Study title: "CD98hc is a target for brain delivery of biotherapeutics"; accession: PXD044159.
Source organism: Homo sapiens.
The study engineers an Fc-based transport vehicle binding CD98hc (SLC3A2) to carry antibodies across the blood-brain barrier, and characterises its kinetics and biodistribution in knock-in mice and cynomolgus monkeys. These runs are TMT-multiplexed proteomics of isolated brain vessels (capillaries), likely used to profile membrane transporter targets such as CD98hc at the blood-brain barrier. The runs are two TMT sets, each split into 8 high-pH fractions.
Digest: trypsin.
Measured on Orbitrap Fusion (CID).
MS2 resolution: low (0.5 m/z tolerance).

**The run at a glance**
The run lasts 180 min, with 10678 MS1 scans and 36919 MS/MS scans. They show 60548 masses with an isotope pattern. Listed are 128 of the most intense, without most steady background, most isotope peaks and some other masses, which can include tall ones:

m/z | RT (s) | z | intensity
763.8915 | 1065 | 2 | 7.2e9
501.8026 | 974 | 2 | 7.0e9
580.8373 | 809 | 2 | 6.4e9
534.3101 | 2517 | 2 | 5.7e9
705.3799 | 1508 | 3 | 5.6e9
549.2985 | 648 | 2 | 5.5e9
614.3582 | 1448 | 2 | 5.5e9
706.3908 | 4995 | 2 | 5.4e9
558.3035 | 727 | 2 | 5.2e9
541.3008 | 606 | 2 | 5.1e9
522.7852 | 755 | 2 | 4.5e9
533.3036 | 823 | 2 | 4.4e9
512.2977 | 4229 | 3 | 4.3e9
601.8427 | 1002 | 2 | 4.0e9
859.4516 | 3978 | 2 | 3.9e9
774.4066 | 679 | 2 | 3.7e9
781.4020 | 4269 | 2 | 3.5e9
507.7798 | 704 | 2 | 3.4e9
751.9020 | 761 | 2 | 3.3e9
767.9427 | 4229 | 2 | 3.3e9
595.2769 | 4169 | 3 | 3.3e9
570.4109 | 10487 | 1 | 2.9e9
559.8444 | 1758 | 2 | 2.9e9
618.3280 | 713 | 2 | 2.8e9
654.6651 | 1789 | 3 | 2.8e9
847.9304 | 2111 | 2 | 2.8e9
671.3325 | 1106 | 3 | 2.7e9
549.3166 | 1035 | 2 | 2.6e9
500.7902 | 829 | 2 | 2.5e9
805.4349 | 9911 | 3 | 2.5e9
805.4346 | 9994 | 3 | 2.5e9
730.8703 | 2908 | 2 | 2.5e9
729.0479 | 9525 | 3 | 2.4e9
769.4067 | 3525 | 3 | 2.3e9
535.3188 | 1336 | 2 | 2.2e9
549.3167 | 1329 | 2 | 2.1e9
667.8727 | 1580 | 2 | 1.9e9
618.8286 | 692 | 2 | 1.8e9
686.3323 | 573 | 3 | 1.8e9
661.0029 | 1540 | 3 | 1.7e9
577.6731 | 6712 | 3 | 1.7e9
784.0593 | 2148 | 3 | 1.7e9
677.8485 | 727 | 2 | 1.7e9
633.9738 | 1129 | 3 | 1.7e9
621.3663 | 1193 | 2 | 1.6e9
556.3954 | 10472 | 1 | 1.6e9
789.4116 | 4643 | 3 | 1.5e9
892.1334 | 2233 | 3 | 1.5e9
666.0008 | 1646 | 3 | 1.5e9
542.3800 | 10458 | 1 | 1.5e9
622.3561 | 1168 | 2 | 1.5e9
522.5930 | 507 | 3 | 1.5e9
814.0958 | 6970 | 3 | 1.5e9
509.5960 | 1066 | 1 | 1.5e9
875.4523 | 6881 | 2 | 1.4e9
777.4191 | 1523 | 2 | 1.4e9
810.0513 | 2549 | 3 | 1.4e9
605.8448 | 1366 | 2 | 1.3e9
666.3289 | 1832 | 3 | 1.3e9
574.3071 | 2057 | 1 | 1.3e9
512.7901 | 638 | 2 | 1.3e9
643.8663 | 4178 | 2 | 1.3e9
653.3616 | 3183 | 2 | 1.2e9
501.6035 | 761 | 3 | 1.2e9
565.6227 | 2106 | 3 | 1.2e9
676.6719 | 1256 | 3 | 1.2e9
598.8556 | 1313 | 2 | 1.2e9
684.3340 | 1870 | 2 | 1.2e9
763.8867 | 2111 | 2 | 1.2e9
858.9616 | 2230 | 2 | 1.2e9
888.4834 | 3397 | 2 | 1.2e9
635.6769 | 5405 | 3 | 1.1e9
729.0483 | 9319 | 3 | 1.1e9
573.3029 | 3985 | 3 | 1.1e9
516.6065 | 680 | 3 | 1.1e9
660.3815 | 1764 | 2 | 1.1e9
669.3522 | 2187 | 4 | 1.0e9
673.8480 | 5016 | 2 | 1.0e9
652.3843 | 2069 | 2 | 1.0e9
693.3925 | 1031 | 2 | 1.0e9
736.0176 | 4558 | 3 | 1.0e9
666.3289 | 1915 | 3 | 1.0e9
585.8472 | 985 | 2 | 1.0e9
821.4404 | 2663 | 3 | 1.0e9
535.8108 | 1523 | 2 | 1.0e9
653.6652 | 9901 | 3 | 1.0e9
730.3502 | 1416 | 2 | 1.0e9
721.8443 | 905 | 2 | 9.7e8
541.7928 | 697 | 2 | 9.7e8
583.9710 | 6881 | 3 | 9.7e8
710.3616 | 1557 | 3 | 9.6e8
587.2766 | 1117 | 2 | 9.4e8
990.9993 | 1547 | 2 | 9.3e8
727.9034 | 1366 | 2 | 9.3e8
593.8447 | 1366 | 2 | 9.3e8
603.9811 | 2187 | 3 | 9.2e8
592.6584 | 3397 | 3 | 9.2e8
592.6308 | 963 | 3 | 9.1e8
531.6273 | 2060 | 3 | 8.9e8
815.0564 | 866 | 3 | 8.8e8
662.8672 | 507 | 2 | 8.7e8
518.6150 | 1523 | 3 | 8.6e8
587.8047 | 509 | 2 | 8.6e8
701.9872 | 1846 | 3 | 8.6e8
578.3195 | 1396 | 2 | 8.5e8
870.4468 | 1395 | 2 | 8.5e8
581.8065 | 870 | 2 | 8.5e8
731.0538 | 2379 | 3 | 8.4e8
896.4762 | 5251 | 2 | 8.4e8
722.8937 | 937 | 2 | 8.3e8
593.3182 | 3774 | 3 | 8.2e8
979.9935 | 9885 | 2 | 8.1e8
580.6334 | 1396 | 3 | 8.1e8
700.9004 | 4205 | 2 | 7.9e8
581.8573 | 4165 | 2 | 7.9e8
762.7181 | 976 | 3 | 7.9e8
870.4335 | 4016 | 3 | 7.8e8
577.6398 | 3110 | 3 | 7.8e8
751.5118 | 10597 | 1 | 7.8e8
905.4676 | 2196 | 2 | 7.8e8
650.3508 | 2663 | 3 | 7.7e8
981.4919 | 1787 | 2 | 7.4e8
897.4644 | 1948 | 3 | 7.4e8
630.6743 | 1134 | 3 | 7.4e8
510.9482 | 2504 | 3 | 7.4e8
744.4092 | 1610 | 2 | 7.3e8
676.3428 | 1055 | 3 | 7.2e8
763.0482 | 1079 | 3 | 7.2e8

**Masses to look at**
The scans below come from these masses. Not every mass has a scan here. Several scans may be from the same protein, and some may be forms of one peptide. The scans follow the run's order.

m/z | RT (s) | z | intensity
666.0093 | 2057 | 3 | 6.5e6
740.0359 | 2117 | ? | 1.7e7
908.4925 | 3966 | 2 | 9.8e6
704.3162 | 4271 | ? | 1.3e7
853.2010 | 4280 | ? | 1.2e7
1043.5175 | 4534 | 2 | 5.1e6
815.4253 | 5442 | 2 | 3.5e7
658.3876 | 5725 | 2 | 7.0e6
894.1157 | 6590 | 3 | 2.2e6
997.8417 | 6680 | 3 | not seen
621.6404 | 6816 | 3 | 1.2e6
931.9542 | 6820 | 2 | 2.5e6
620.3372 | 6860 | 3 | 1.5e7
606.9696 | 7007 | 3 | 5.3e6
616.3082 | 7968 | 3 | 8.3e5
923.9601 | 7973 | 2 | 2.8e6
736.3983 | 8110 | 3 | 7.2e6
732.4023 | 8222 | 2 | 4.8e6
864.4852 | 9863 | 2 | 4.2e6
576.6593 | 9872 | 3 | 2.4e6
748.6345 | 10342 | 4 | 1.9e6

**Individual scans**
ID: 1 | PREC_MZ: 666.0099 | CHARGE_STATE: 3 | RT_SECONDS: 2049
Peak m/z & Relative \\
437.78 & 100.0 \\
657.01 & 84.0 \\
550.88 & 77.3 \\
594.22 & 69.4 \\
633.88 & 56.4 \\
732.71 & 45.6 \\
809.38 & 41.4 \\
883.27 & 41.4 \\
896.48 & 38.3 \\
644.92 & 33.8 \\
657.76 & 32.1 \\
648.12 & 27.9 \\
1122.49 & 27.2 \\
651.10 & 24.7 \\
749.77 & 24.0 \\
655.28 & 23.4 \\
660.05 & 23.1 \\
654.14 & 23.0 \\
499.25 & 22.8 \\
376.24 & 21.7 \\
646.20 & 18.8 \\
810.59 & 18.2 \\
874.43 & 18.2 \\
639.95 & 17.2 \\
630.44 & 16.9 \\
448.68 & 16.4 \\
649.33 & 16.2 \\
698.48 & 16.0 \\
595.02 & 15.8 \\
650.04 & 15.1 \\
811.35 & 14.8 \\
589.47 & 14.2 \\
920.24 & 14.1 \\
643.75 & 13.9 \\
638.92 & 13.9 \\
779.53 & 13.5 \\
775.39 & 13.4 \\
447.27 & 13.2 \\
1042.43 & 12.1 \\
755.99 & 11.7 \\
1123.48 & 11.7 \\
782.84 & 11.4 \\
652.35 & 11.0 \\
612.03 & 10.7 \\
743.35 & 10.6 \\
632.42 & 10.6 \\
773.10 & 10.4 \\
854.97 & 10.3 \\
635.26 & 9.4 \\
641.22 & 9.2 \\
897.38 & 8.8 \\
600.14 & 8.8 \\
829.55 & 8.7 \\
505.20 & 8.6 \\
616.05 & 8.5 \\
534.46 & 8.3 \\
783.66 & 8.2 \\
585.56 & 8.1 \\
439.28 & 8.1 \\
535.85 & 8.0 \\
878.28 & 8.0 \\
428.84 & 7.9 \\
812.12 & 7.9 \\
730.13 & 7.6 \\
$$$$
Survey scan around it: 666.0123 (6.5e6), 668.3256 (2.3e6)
Marked peaks: y1 at 376.24; y2 at 447.27; y3 at 534.46; y4 at 649.33; y6 at 874.43; y6(2+) at 437.78; y8(2+) at 550.88; y9(2+) at 594.22; y10(2+) at 643.75; y13(2+) at 779.53; b4 at 439.28; b8 at 809.38; b9 at 896.48; b9(2+) at 448.68; b11 at 1122.49; b15(2+) at 775.39; y6-H2O(2+) at 428.84; b9-H2O at 878.28; precursor-H2O(3+) at 660.05; b9 iso1 at 897.38; b11 iso1 at 1123.48
Interpretation: HLSTPSSVSPEPQDSAK[TMT6plex] (99%)
Protein: Rho guanine nucleotide exchange factor 12 (ARHGEF12, Q9NZN5)

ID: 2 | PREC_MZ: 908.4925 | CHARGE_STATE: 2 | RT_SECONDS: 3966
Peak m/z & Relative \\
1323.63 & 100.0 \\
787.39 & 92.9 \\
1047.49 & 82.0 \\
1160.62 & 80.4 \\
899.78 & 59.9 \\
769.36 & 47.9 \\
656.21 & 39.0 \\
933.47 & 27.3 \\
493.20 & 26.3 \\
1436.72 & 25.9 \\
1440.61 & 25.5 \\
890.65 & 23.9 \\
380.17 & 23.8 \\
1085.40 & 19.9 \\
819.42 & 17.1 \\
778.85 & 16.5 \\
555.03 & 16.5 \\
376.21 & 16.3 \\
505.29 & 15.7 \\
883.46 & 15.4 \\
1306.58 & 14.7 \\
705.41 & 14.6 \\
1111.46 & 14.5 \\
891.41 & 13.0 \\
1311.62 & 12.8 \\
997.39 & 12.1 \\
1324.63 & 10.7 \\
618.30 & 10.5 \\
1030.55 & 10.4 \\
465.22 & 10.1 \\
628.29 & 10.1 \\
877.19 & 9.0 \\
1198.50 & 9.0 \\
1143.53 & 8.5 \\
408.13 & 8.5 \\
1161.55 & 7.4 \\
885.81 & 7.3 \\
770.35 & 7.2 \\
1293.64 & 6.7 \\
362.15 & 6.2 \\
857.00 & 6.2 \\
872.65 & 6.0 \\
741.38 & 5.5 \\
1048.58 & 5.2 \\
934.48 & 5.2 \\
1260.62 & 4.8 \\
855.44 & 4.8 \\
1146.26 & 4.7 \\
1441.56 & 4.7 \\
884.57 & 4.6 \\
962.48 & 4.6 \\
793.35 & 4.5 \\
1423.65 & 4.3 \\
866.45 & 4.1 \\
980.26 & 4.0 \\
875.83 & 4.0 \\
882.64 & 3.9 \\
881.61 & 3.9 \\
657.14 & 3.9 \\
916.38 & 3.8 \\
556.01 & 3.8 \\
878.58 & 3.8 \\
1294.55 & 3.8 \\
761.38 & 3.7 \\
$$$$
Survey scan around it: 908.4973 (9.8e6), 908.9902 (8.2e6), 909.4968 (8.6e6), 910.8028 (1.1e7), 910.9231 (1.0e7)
Marked peaks: y1 at 376.21; y2 at 505.29; y3 at 618.30; y4 at 705.41; y5 at 819.42; y6 at 933.47; y7 at 1047.49; y8 at 1160.62; y9 at 1323.63; y10 at 1436.72; y11(2+) at 787.39; b3 at 380.17; b4 at 493.20; b5 at 656.21; b6 at 769.36; b7 at 883.46; b8 at 997.39; b9 at 1111.46; b10 at 1198.50; b11 at 1311.62; b12 at 1440.61; y6-NH3 at 916.38; y7-NH3 at 1030.55; y8-NH3 at 1143.53; y9-NH3 at 1306.58; b3-H2O at 362.15; b7-NH3 at 866.45; b11-H2O at 1293.64; b12-NH3 at 1423.65; a4 at 465.22; a5 at 628.29; a6 at 741.38; a7 at 855.44; precursor-H2O(2+) at 899.78; b5 iso1 at 657.14; b6 iso1 at 770.35; b7 iso1 at 884.57; y6 iso1 at 934.48; y7 iso1 at 1048.58; y8 iso1 at 1161.55; y9 iso1 at 1324.63; b12 iso1 at 1441.56
Interpretation: LEHLYLNNNSIEK[TMT6plex] (99%)
Protein: Prolargin (PRELP, P51888)

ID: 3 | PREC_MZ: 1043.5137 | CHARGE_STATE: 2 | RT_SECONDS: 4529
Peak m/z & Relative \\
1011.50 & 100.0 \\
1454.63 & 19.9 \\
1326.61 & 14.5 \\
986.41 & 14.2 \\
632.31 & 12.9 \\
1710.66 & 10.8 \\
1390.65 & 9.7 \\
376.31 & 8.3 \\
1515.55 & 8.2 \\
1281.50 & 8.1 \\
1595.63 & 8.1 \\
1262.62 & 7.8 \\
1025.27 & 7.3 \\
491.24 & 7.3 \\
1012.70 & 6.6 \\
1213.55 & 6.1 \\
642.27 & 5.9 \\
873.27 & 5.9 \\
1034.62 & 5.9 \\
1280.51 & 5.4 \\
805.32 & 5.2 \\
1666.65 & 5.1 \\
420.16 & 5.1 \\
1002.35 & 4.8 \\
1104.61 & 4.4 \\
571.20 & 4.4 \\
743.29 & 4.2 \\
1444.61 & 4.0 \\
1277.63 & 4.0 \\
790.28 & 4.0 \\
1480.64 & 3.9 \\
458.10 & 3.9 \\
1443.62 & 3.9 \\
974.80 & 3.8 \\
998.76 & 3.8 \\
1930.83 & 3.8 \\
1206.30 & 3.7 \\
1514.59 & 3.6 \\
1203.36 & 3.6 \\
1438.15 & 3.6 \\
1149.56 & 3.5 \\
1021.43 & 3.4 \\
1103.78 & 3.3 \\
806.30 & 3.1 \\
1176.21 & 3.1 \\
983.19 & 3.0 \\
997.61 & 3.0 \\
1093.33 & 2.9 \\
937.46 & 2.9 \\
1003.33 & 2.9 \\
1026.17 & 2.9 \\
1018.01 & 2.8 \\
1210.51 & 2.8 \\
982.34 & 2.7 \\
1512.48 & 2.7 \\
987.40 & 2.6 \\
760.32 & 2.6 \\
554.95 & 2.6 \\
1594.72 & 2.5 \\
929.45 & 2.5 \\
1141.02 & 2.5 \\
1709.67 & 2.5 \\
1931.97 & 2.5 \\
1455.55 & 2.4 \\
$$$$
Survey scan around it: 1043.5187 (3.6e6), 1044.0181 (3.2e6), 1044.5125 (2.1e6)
Marked peaks: y1 at 376.31; y2 at 491.24; y6 at 982.34; y9 at 1281.50; y10 at 1444.61; y11 at 1515.55; b2 at 458.10; b3 at 571.20; b4 at 642.27; b5 at 805.32; b8 at 1104.61; b11 at 1480.64; b12 at 1595.63; b13 at 1710.66; y7-H2O at 1093.33; y9-H2O(2+) at 632.31; precursor-H2O(2+) at 1034.62; b5 iso1 at 806.30
Interpretation: [TMT6plex]-NNIAYGLQ[Deamidated]SC[Carbamidomethyl]EDDK[TMT6plex] (90%)
Protein: Antigen peptide transporter 2 (TAP2, Q03519)

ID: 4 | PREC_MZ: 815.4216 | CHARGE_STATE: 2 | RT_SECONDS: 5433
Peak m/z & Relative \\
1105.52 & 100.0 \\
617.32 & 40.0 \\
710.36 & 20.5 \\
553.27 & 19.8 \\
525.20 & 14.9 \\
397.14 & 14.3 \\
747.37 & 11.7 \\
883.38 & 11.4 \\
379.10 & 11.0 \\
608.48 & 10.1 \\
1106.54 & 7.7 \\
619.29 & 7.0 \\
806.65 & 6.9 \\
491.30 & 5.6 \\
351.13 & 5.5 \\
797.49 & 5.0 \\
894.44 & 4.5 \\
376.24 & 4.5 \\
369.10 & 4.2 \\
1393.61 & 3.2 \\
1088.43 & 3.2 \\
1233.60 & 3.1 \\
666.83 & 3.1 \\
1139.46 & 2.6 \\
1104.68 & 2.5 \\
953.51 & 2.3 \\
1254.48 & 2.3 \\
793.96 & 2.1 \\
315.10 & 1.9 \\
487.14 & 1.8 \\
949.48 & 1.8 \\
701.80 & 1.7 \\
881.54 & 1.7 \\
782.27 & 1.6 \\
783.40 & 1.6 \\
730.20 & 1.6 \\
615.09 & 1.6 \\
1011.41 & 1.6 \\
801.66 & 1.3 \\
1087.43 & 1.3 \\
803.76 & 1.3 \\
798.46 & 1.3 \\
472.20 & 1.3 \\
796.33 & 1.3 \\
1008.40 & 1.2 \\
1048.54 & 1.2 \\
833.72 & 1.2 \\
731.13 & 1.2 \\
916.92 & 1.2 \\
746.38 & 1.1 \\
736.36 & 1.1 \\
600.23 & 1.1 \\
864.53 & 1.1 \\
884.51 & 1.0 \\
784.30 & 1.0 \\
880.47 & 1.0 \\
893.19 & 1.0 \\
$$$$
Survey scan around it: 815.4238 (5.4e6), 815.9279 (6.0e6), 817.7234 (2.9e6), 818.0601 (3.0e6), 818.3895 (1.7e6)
Marked peaks: y1 at 376.24; y7(2+) at 525.20; y10 at 1393.61; y11(2+) at 747.37; b11 at 1254.48; b3-NH3 at 351.13; a10 at 1139.46; precursor-H2O(2+) at 806.65
Interpretation: HVMDVVDEELSK[TMT6plex] (60%)
Protein: Lon protease homolog, mitochondrial (LONP1, P36776), if the peptide is right

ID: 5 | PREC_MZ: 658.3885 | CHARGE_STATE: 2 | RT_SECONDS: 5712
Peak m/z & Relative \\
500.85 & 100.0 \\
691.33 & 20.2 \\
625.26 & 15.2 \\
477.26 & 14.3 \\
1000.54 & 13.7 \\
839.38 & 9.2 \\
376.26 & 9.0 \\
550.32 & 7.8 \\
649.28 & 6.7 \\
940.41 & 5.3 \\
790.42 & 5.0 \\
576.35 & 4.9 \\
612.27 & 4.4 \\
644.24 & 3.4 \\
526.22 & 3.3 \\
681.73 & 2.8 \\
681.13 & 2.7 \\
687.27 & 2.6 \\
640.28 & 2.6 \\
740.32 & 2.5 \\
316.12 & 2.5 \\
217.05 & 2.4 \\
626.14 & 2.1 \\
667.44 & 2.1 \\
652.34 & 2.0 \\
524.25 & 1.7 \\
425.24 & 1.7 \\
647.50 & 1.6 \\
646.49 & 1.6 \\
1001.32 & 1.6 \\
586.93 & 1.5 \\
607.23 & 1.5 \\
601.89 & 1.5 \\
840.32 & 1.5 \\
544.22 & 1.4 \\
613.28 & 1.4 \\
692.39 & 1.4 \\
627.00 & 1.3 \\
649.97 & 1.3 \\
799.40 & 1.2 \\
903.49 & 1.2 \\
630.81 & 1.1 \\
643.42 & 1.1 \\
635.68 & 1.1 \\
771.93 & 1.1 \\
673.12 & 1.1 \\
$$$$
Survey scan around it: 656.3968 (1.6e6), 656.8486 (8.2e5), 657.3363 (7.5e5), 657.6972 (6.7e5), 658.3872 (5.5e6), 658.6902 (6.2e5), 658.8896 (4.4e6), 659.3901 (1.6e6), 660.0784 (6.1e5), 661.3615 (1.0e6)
Marked peaks: y1 at 376.26; y2 at 477.26; y3 at 576.35; y4 at 691.33; y5 at 790.42; y7 at 1000.54; y7(2+) at 500.85; y8(2+) at 550.32; b2 at 217.05; b3 at 316.12; b5 at 526.22; b6 at 625.26; b7 at 740.32; b8 at 839.38; b9 at 940.41; precursor-H2O(2+) at 649.28; b6 iso1 at 626.14; y4 iso1 at 692.39; b8 iso1 at 840.32
Interpretation: SEVPLVDVTK[TMT6plex] (99%)
Protein: Unconventional myosin-Ib (MYO1B, O43795)

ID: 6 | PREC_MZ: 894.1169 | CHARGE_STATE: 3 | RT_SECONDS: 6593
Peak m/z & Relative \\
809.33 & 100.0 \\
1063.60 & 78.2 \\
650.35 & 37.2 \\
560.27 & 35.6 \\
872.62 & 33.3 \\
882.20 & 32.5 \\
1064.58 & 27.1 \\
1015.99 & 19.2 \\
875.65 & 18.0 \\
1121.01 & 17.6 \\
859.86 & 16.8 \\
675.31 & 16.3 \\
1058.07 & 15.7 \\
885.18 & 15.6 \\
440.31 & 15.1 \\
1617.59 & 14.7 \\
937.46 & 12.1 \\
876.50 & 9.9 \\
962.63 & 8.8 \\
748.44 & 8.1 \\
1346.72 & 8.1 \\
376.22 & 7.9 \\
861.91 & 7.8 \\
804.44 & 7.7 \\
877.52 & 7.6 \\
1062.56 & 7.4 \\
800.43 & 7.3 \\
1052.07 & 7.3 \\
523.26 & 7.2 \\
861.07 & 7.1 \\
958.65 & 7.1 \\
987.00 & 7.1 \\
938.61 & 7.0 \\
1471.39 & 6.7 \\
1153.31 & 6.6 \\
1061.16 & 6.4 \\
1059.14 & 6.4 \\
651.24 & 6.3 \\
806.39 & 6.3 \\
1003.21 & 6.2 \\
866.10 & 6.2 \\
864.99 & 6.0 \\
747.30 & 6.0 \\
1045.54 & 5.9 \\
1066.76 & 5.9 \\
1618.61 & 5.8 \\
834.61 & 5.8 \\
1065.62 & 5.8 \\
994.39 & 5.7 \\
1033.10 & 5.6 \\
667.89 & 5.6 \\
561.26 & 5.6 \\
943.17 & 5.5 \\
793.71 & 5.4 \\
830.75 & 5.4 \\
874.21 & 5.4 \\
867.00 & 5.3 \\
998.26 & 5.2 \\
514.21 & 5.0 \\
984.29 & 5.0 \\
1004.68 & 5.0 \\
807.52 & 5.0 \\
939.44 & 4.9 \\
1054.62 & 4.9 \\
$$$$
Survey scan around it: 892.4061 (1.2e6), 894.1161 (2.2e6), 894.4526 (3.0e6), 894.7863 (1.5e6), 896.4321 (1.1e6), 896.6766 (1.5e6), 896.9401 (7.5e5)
Marked peaks: y1 at 376.22; y3 at 560.27; y4 at 675.31; y5 at 804.44; y10(2+) at 667.89; y13 at 1617.59; y13(2+) at 809.33; y14(2+) at 859.86; y17(2+) at 1015.99; y19(2+) at 1121.01; b2 at 440.31; b4 at 650.35; b6 at 875.65; b7 at 962.63; b8 at 1063.60; b11 at 1346.72; b18(2+) at 1061.16; y13-H2O(2+) at 800.43; b8-H2O at 1045.54; b18-H2O(2+) at 1052.07; y3 iso1 at 561.26; b4 iso1 at 651.24; b6 iso1 at 876.50; b8 iso1 at 1064.58; y13 iso1 at 1618.61
Interpretation: [TMT6plex]-PIPLPQSTPGEGDNDEEDPSK[TMT6plex] (99%)
Protein: Rho guanine nucleotide exchange factor 12 (ARHGEF12, Q9NZN5)

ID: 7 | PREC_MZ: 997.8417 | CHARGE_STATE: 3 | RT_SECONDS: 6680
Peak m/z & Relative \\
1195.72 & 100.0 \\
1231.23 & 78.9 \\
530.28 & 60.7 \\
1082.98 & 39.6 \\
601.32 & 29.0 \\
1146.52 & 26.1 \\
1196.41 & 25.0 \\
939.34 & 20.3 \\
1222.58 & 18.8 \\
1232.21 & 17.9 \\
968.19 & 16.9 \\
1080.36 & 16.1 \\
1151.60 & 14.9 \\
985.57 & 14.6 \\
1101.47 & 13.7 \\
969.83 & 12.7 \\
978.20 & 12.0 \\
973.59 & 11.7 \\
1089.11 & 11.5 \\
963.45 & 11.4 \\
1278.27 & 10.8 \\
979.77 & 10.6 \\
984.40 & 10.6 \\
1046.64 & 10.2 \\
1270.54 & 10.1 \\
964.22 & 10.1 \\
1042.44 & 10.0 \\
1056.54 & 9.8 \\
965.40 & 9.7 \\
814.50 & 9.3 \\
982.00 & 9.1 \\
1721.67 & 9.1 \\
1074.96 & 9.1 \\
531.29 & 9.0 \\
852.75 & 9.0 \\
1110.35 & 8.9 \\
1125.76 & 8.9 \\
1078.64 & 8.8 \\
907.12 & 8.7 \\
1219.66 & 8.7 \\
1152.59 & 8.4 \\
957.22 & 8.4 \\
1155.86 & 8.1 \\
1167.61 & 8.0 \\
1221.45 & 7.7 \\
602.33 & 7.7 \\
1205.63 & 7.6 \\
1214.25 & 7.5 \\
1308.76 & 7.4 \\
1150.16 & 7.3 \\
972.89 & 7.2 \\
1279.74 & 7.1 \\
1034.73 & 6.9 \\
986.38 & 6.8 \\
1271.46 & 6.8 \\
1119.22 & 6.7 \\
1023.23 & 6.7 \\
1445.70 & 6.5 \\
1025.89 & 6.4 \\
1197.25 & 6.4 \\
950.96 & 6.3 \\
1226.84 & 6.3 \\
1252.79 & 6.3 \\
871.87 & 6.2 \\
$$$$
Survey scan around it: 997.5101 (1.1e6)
Marked peaks: y3 at 530.28; y4 at 601.32; y8 at 1056.54; y9 at 1155.86; y15(2+) at 871.87; b6 at 963.45; b14 at 1721.67; b16(2+) at 968.19; b18(2+) at 1089.11; b19(2+) at 1146.52; b20(2+) at 1195.72; b21(2+) at 1231.23; b22(2+) at 1279.74; b22-H2O(2+) at 1270.54; y6 or y14(2+) at 814.50; y3 iso1 at 531.29; y4 iso1 at 602.33
Interpretation: [TMT6plex]-EEM[Oxidation]SQLTGQNSGDVNVEINVAPGK[TMT6plex] at M+1 (70%) / [TMT6plex]-EEM[Oxidation]SQLTGQNSGDVN[Deamidated]VEINVAPGK[TMT6plex] (10%)
Either deamidation, or the instrument picked a heavier isotope.
Protein: Keratin, type I cytoskeletal 9 (KRT9, P35527) (or a close relative), a common contaminant

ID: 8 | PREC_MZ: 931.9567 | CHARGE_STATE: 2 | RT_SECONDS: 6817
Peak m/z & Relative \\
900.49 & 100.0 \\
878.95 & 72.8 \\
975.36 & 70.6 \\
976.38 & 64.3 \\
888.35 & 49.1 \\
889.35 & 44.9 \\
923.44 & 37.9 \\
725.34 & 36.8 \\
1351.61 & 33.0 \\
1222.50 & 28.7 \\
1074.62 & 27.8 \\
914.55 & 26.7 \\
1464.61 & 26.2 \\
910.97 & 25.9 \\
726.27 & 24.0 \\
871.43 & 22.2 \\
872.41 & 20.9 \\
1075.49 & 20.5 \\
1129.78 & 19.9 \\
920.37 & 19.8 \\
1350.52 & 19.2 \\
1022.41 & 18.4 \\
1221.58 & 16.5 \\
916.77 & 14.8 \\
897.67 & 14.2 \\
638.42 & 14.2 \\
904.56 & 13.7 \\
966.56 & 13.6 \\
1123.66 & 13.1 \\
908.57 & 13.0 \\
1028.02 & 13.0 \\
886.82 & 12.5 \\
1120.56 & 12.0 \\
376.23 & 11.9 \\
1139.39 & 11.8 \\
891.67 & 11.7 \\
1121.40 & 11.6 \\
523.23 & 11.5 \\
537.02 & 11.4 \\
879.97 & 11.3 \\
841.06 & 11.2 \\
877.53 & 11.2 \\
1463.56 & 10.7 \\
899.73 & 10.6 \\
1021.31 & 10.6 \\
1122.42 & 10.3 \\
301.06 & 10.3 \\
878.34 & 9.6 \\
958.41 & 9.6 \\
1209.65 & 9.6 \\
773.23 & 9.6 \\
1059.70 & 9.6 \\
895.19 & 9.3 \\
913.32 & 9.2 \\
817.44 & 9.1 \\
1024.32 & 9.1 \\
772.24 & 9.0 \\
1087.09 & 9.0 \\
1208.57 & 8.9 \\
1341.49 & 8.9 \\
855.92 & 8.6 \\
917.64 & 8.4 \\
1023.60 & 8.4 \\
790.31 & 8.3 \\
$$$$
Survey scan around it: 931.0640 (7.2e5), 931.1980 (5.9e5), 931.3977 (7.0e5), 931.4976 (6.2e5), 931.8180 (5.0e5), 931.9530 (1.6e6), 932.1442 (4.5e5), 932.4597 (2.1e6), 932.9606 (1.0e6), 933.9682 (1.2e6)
Marked peaks: y1 at 376.23; y2 at 523.23; y4 at 725.34; y8 at 1221.58; y9 at 1350.52; y10 at 1463.56; b3 at 301.06; b7-NH3 at 772.24; b11-NH3 at 1208.57; b8-NH3 or y5-NH3 at 871.43; y5 or b8 at 888.35; b9-NH3 or y6-NH3 at 958.41; y6 or b9 at 975.36
Interpretation: NEGVIEFVSYSDM[Oxidation]K[TMT6plex] (99%)
Protein: Serine/arginine-rich splicing factor 4 (SRSF4, Q08170)

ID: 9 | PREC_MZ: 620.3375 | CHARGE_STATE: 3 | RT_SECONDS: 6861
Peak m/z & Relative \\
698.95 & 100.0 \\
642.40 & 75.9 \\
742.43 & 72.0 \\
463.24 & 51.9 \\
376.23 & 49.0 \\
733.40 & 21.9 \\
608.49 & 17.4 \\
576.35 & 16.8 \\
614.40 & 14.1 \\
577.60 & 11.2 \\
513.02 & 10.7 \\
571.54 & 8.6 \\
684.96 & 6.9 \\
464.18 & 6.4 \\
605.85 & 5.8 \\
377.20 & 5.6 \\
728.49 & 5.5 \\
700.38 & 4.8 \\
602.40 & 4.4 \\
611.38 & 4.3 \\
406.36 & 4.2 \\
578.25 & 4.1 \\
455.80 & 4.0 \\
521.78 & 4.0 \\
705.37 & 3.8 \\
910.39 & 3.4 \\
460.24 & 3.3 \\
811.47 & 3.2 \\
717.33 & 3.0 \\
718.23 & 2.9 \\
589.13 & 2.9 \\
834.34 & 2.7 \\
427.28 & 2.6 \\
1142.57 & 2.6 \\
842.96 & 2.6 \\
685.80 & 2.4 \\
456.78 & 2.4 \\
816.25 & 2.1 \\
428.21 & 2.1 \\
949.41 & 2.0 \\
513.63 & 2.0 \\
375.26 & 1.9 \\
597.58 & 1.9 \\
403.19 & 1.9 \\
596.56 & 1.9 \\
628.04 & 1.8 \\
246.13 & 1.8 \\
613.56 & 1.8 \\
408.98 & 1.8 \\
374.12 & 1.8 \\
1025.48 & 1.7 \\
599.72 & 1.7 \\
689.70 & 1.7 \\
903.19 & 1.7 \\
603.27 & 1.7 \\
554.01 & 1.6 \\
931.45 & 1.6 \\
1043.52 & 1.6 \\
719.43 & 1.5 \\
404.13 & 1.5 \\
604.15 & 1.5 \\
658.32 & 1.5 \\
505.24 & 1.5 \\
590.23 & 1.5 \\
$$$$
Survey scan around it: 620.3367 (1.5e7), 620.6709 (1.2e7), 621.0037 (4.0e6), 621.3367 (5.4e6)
Marked peaks: y1 at 376.23; y2 at 463.24; y3 at 576.35; y4 at 705.37; y5 at 834.34; y6 at 949.41; b5 at 811.47; b5(2+) at 406.36; b6 at 910.39; b6(2+) at 455.80; b7(2+) at 513.02; b8(2+) at 577.60; b9(2+) at 642.40; b10(2+) at 698.95; b11(2+) at 742.43; b11-H2O(2+) at 733.40; precursor-H2O(3+) at 614.40; y1 iso1 at 377.20; y2 iso1 at 464.18
Interpretation: [TMT6plex]-HVMDVVDEELSK[TMT6plex] (99%)
Protein: Lon protease homolog, mitochondrial (LONP1, P36776)

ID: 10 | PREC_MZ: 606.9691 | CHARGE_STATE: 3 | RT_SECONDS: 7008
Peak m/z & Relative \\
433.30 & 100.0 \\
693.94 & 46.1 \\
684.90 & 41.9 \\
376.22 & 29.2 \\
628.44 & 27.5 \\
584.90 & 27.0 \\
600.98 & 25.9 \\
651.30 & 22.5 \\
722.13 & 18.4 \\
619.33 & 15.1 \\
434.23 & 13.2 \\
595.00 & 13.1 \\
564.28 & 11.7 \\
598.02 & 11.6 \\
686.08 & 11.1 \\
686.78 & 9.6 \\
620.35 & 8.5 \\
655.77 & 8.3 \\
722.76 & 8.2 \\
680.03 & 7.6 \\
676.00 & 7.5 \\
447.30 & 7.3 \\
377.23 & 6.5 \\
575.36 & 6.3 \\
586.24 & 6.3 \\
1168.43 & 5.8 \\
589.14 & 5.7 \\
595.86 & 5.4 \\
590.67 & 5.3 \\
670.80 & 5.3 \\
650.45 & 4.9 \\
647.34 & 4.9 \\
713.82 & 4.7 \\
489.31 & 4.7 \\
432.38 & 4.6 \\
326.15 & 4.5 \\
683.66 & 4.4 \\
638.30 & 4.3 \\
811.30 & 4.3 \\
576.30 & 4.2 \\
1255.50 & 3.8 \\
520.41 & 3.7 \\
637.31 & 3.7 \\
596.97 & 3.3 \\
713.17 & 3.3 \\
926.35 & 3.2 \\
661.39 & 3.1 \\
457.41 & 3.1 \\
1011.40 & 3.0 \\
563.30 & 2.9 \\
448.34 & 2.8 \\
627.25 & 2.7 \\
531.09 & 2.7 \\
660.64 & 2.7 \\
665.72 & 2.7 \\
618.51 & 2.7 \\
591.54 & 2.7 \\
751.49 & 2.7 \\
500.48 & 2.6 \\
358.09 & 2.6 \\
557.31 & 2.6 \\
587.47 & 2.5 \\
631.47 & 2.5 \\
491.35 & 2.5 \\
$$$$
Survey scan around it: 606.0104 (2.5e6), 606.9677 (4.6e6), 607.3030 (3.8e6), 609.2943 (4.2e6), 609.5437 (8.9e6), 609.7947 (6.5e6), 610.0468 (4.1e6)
Marked peaks: y1 at 376.22; y2 at 433.30; y3 at 564.28; y4 at 651.30; y4(2+) at 326.15; y10(2+) at 686.78; b7 at 811.30; b8 at 926.35; b10 at 1168.43; b10(2+) at 584.90; b11 at 1255.50; b11(2+) at 628.44; b12(2+) at 693.94; b13(2+) at 722.13; b11-H2O(2+) at 619.33; b12-H2O(2+) at 684.90; precursor-H2O(3+) at 600.98; y1 iso1 at 377.23; y2 iso1 at 434.23
Interpretation: NSDMHLLDLESMGK[TMT6plex] (99%)
Protein: Rab GTPase-activating protein 1 (RABGAP1, Q9Y3P9)

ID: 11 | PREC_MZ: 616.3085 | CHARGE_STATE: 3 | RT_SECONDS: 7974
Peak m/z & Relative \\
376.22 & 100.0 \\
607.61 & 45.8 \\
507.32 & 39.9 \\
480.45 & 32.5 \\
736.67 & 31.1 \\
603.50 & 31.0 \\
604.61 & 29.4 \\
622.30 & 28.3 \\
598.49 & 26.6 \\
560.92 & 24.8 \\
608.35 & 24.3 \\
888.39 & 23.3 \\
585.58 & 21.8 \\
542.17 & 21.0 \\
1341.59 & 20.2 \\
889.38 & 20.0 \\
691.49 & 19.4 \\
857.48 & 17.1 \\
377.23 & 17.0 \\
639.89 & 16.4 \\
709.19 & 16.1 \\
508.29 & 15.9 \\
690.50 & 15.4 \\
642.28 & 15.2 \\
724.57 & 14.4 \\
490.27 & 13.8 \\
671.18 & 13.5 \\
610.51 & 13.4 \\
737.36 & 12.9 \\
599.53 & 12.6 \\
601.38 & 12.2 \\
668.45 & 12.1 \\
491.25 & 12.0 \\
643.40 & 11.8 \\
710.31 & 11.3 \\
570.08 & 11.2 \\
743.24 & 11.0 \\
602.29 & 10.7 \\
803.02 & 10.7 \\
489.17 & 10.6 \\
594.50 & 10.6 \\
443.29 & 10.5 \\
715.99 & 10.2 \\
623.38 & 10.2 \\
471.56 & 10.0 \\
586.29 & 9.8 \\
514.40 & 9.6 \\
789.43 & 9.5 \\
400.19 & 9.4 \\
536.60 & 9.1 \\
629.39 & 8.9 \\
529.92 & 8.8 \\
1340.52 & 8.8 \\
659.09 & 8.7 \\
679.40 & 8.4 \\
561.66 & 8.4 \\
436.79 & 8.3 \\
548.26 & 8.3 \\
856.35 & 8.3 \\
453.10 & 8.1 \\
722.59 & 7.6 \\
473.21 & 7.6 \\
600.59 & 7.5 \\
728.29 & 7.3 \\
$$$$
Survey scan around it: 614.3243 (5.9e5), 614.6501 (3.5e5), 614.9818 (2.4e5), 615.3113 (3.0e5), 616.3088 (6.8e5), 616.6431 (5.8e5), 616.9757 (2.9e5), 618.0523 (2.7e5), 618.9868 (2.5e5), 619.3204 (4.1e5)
Against scan 8, the neutral mass is about 16.00 Da lighter. The peaks in common include that scan's y1. Moved by the same mass: that scan's y2 to 507.32, y4 to 709.19.
Marked peaks: y1 at 376.22; y2 at 507.32; y3 at 622.30; y4 at 709.19; y5(2+) at 436.79; y6(2+) at 480.45; y7(2+) at 529.92; y8(2+) at 603.50; y10(2+) at 724.57; b4 at 400.19; b6 at 642.28; b7 at 789.43; b8 at 888.39; b10(2+) at 570.08; b12 at 1340.52; b13(2+) at 736.67; y2-NH3 at 490.27; b10-H2O(2+) at 560.92; b13-NH3(2+) at 728.29; precursor-H2O(3+) at 610.51; y1 iso1 at 377.23; y2 iso1 at 508.29; y3 iso1 at 623.38
Interpretation: NEGVIEFVSYSDMK[TMT6plex] (99%)
Protein: Serine/arginine-rich splicing factor 4 (SRSF4, Q08170)

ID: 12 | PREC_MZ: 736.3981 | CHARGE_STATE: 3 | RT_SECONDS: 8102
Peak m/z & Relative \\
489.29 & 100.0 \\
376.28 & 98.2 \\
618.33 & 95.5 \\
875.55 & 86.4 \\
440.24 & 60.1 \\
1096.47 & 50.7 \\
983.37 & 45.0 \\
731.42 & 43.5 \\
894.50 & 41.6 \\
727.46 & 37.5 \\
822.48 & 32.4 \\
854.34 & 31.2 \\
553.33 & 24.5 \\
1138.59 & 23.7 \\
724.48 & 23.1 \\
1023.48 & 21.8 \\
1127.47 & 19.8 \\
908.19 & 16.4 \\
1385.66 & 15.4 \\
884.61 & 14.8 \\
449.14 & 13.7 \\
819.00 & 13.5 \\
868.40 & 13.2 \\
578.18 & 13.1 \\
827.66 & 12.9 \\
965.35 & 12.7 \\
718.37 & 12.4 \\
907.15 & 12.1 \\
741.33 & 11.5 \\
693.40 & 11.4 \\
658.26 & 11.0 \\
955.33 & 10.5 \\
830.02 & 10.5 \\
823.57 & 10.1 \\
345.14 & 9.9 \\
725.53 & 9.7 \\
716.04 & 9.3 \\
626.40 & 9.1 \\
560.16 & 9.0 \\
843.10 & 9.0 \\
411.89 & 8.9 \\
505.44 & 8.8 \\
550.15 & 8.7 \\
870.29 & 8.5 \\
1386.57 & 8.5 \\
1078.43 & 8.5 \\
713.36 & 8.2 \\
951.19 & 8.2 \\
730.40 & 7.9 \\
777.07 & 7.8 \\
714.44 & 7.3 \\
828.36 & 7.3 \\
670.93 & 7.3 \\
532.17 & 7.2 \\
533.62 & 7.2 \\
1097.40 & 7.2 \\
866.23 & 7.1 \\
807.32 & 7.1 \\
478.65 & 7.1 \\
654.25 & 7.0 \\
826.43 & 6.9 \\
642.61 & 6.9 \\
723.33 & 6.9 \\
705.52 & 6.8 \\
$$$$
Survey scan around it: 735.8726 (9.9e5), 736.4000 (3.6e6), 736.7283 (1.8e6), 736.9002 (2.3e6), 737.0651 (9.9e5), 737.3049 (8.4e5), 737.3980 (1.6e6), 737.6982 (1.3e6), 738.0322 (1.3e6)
Marked peaks: y4 at 440.24; y5 at 553.33; y6 at 654.25; y8 at 822.48; y8(2+) at 411.89; y10(2+) at 533.62; b4 at 658.26; b6 at 868.40; b11 at 1385.66; b11(2+) at 693.40; b14(2+) at 828.36; b15(2+) at 884.61; b14-H2O(2+) at 819.00; b15-H2O(2+) at 875.55; precursor-H2O(3+) at 730.40; y8 iso1 at 823.57; b11 iso1 at 1386.57
Interpretation: [TMT6plex]-VLDTPLSEGDEPATLPAPR (99%)
Protein: Isoform 2 of Spectrin beta chain, erythrocytic (SPTB, P11277-2)

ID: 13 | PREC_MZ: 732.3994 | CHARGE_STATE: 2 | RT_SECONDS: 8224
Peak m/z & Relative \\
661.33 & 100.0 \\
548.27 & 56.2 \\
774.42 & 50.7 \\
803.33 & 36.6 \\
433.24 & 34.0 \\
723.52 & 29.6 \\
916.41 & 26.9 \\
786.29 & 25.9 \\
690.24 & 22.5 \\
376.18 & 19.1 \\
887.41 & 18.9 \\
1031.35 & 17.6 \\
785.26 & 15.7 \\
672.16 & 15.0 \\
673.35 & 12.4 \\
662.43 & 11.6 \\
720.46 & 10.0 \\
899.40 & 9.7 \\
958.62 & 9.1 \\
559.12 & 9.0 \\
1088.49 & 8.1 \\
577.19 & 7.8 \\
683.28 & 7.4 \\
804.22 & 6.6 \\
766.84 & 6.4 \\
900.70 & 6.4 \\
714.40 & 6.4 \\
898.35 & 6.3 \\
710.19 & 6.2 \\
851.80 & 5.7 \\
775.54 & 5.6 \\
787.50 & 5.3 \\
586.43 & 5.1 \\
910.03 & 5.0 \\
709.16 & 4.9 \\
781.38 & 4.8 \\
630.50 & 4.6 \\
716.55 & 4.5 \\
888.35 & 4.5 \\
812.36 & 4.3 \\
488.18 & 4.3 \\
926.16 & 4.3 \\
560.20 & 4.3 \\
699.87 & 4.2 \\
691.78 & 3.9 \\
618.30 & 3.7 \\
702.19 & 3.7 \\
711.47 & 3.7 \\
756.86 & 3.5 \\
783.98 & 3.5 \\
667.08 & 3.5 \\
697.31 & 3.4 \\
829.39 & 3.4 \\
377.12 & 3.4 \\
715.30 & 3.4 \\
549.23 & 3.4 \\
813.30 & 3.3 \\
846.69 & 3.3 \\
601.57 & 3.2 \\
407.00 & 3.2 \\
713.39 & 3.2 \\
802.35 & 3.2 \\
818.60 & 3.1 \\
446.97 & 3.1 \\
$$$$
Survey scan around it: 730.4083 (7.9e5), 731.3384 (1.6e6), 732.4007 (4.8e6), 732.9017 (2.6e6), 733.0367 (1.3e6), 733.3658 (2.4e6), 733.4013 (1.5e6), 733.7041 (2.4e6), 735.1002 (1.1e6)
Marked peaks: y1 at 376.18; y2 at 433.24; y3 at 548.27; y4 at 661.33; y5 at 774.42; y6 at 887.41; y7 at 958.62; b5 at 577.19; b6 at 690.24; b7 at 803.33; b8 at 916.41; b9 at 1031.35; b10 at 1088.49; b4-H2O at 488.18; b5-H2O at 559.12; b6-H2O at 672.16; b7-H2O at 785.26; b7-NH3 at 786.29; b8-H2O at 898.35; b8-NH3 at 899.40; precursor-H2O(2+) at 723.52; y1 iso1 at 377.12; y4 iso1 at 662.43; y5 iso1 at 775.54; b7 iso1 at 804.22; y6 iso1 at 888.35
Interpretation: ENDFALIIDGK[TMT6plex] (99%)
Protein: Phospholipid-transporting ATPase IA (ATP8A1, Q9Y2Q0)

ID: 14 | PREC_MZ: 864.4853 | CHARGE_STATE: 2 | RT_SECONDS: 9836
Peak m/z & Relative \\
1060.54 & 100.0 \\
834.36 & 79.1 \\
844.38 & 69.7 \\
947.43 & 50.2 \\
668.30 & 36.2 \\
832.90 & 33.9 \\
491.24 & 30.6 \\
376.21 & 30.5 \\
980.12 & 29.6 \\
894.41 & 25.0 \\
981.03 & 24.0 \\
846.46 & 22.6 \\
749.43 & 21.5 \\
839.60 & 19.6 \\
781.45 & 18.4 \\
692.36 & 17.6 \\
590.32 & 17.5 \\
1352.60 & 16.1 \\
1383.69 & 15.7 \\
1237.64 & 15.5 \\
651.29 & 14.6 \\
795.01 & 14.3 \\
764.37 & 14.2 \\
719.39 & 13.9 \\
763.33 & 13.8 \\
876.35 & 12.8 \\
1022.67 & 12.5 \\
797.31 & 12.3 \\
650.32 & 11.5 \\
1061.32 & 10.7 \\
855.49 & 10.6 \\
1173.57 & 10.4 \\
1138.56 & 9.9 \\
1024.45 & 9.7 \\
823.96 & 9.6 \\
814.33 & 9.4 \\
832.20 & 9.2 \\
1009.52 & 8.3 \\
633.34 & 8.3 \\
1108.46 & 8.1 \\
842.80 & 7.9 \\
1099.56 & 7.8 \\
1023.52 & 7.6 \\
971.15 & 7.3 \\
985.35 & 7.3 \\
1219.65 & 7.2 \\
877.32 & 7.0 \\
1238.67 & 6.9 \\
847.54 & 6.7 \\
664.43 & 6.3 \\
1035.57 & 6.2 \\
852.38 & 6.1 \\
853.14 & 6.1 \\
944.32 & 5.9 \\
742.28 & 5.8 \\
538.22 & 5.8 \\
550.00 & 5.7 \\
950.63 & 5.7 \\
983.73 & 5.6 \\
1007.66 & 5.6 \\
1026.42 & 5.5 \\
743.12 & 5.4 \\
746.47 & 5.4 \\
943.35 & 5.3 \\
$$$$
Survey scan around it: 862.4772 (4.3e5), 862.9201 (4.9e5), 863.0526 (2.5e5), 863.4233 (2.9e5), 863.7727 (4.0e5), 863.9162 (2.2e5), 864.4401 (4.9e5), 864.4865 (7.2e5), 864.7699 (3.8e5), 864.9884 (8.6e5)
Marked peaks: y1 at 376.21; y2 at 491.24; y3 at 590.32; y4 at 719.39; y5 at 834.36; y6 at 947.43; y7 at 1060.54; y8 at 1173.57; y10 at 1383.69; y10(2+) at 692.36; y11(2+) at 749.43; b6 at 668.30; b7 at 781.45; b8 at 894.41; b9 at 1009.52; b10 at 1138.56; b11 at 1237.64; b12 at 1352.60; b5-NH3 at 538.22; b6-H2O at 650.32; b6-NH3 at 651.29; b7-H2O at 763.33; b7-NH3 at 764.37; b11-H2O at 1219.65; precursor-H2O(2+) at 855.49; b11 iso1 at 1238.67
Interpretation: TENPLILIDEVDK[TMT6plex] (99%)
Protein: Lon protease homolog, mitochondrial (LONP1, P36776)

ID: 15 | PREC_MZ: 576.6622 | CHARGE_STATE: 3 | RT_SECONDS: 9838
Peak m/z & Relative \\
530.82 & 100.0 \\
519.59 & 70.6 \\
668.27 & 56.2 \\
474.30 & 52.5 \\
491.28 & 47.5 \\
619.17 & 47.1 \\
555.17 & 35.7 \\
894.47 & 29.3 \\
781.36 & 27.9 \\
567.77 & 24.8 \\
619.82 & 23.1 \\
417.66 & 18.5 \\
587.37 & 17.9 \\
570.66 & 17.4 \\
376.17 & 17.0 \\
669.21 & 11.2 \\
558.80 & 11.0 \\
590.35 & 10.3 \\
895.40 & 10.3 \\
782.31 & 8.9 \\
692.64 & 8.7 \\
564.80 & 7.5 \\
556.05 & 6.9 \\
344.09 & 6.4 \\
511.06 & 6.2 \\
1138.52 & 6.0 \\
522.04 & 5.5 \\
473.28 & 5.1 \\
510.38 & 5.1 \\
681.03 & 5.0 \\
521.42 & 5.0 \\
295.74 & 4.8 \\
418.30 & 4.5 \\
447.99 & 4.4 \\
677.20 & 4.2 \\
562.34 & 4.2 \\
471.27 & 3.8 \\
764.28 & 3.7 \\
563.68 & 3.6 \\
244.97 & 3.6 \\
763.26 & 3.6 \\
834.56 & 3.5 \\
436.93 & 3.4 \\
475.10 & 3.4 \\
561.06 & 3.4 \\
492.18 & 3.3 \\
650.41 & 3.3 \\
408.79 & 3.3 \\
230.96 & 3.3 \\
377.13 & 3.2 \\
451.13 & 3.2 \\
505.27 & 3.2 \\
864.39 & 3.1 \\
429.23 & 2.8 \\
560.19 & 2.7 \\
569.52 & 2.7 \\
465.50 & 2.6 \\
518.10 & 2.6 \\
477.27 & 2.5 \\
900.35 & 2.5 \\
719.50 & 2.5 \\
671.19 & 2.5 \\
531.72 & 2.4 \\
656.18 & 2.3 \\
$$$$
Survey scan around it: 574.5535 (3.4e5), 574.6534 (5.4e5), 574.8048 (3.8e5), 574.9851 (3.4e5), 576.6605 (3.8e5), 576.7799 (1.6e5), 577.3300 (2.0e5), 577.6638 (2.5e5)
Same neutral mass as scan 14, at another charge and at about the same time. Recurring here: that scan's b6, b7, b8, b10, y1, y2, y3 and y10(2+).
Marked peaks: y1 at 376.17; y2 at 491.28; y3 at 590.35; y5(2+) at 417.66; y6(2+) at 474.30; y7(2+) at 530.82; y8(2+) at 587.37; y10(2+) at 692.64; b2 at 230.96; b5 at 555.17; b6 at 668.27; b7 at 781.36; b8 at 894.47; b9(2+) at 505.27; b10 at 1138.52; b11(2+) at 619.17; y2-H2O at 473.28; precursor-H2O(3+) at 570.66; y1 iso1 at 377.13; y2 iso1 at 492.18; b5 iso1 at 556.05; b6 iso1 at 669.21; b7 iso1 at 782.31; b8 iso1 at 895.40
Interpretation: TENPLILIDEVDK[TMT6plex] (99%)
Protein: Lon protease homolog, mitochondrial (LONP1, P36776)

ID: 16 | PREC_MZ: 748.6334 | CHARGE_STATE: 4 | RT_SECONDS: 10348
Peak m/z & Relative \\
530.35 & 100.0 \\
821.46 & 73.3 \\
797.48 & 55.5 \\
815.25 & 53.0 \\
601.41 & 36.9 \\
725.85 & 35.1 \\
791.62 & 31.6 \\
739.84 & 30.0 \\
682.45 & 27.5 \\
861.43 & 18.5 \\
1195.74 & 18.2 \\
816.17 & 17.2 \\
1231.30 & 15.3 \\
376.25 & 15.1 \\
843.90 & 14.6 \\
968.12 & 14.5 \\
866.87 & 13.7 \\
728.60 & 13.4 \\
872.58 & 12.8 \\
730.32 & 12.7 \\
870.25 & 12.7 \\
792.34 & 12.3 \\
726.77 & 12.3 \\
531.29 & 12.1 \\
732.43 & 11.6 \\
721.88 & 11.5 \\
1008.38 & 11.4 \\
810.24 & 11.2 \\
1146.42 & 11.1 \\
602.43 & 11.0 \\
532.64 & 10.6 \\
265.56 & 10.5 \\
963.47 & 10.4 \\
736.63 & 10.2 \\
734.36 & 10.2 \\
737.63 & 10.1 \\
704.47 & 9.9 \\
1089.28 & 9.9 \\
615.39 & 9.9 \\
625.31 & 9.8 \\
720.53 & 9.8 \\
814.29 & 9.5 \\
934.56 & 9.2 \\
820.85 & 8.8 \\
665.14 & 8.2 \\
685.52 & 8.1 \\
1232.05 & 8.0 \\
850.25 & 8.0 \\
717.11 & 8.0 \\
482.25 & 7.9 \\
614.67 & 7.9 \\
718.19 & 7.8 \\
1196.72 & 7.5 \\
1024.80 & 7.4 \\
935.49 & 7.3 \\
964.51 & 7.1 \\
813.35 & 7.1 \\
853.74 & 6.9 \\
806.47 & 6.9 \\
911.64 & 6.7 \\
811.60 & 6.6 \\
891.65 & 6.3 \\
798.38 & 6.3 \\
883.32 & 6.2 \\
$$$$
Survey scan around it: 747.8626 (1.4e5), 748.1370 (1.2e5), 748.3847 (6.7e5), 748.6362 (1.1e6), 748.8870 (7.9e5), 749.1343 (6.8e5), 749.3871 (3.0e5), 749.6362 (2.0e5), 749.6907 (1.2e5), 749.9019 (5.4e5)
Marked peaks: y1 at 376.25; y3 at 530.35; y4 at 601.41; b5 at 850.25; b6 at 963.47; b6(2+) at 482.25; b11(2+) at 725.85; b14(2+) at 861.43; b16(2+) at 968.12; b18(2+) at 1089.28; b19(2+) at 1146.42; b20(2+) at 1195.74; b21(2+) at 1231.30; y5-H2O or b10(2+) at 682.45; y6 or y14(2+) at 814.29; y3 iso1 at 531.29; y4 iso1 at 602.43; b6 iso1 at 964.51
Interpretation: [TMT6plex]-EEM[Oxidation]SQLTGQNSGDVNVEINVAPGK[TMT6plex] at M+1 (50%) / [TMT6plex]-EEM[Oxidation]SQLTGQNSGDVNVEIN[Deamidated]VAPGK[TMT6plex] (30%) / [TMT6plex]-EEM[Oxidation]SQLTGQNSGDVN[Deamidated]VEINVAPGK[TMT6plex] (10%)
Protein: Keratin, type I cytoskeletal 9 (KRT9, P35527) (or a close relative), a common contaminant

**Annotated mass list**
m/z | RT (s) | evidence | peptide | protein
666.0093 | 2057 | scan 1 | HLSTPSSVSPEPQDSAK[TMT6plex] | ARHGEF12
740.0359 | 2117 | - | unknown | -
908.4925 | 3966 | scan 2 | LEHLYLNNNSIEK[TMT6plex] | PRELP
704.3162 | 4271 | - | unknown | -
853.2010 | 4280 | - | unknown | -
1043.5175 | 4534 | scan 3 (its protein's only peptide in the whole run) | [TMT6plex]-NNIAYGLQ[Deamidated]SC[Carbamidomethyl]EDDK[TMT6plex] | TAP2 (rests on one peptide)
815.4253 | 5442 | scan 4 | HVMDVVDEELSK[TMT6plex] (uncertain) | LONP1, if the peptide is right
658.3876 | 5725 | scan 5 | SEVPLVDVTK[TMT6plex] | MYO1B
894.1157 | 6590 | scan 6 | [TMT6plex]-PIPLPQSTPGEGDNDEEDPSK[TMT6plex] | ARHGEF12
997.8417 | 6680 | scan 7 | [TMT6plex]-EEM[Oxidation]SQLTGQNSGDVNVEINVAPGK[TMT6plex] at M+1 (uncertain) | KRT9 (or a close relative), a contaminant
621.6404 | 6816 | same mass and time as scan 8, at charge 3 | NEGVIEFVSYSDM[Oxidation]K[TMT6plex] | SRSF4
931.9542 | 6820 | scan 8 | NEGVIEFVSYSDM[Oxidation]K[TMT6plex] | SRSF4
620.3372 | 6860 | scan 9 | [TMT6plex]-HVMDVVDEELSK[TMT6plex] | LONP1
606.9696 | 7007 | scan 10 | NSDMHLLDLESMGK[TMT6plex] | RABGAP1
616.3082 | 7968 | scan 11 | NEGVIEFVSYSDMK[TMT6plex] | SRSF4
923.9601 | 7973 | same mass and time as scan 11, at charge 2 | NEGVIEFVSYSDMK[TMT6plex] | SRSF4
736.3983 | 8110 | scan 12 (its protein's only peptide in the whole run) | [TMT6plex]-VLDTPLSEGDEPATLPAPR | SPTB (rests on one peptide)
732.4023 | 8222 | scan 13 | ENDFALIIDGK[TMT6plex] | ATP8A1
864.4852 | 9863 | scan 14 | TENPLILIDEVDK[TMT6plex] | LONP1
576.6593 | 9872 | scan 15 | TENPLILIDEVDK[TMT6plex] | LONP1
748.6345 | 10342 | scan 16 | [TMT6plex]-EEM[Oxidation]SQLTGQNSGDVNVEINVAPGK[TMT6plex] at M+1 (modification uncertain) | KRT9 (or a close relative), a contaminant

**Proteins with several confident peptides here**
- Scans 1 and 6: 2 peptides of Rho guanine nucleotide exchange factor 12 (ARHGEF12, Q9NZN5). These scans cover residues 629-645 and 1141-1161 of its 1544 residues.
- Scans 9, 14 and 15: 2 peptides of Lon protease homolog, mitochondrial (LONP1, P36776). These scans cover residues 433-444 and 582-594 of its 959 residues. Scan 4 may belong here too.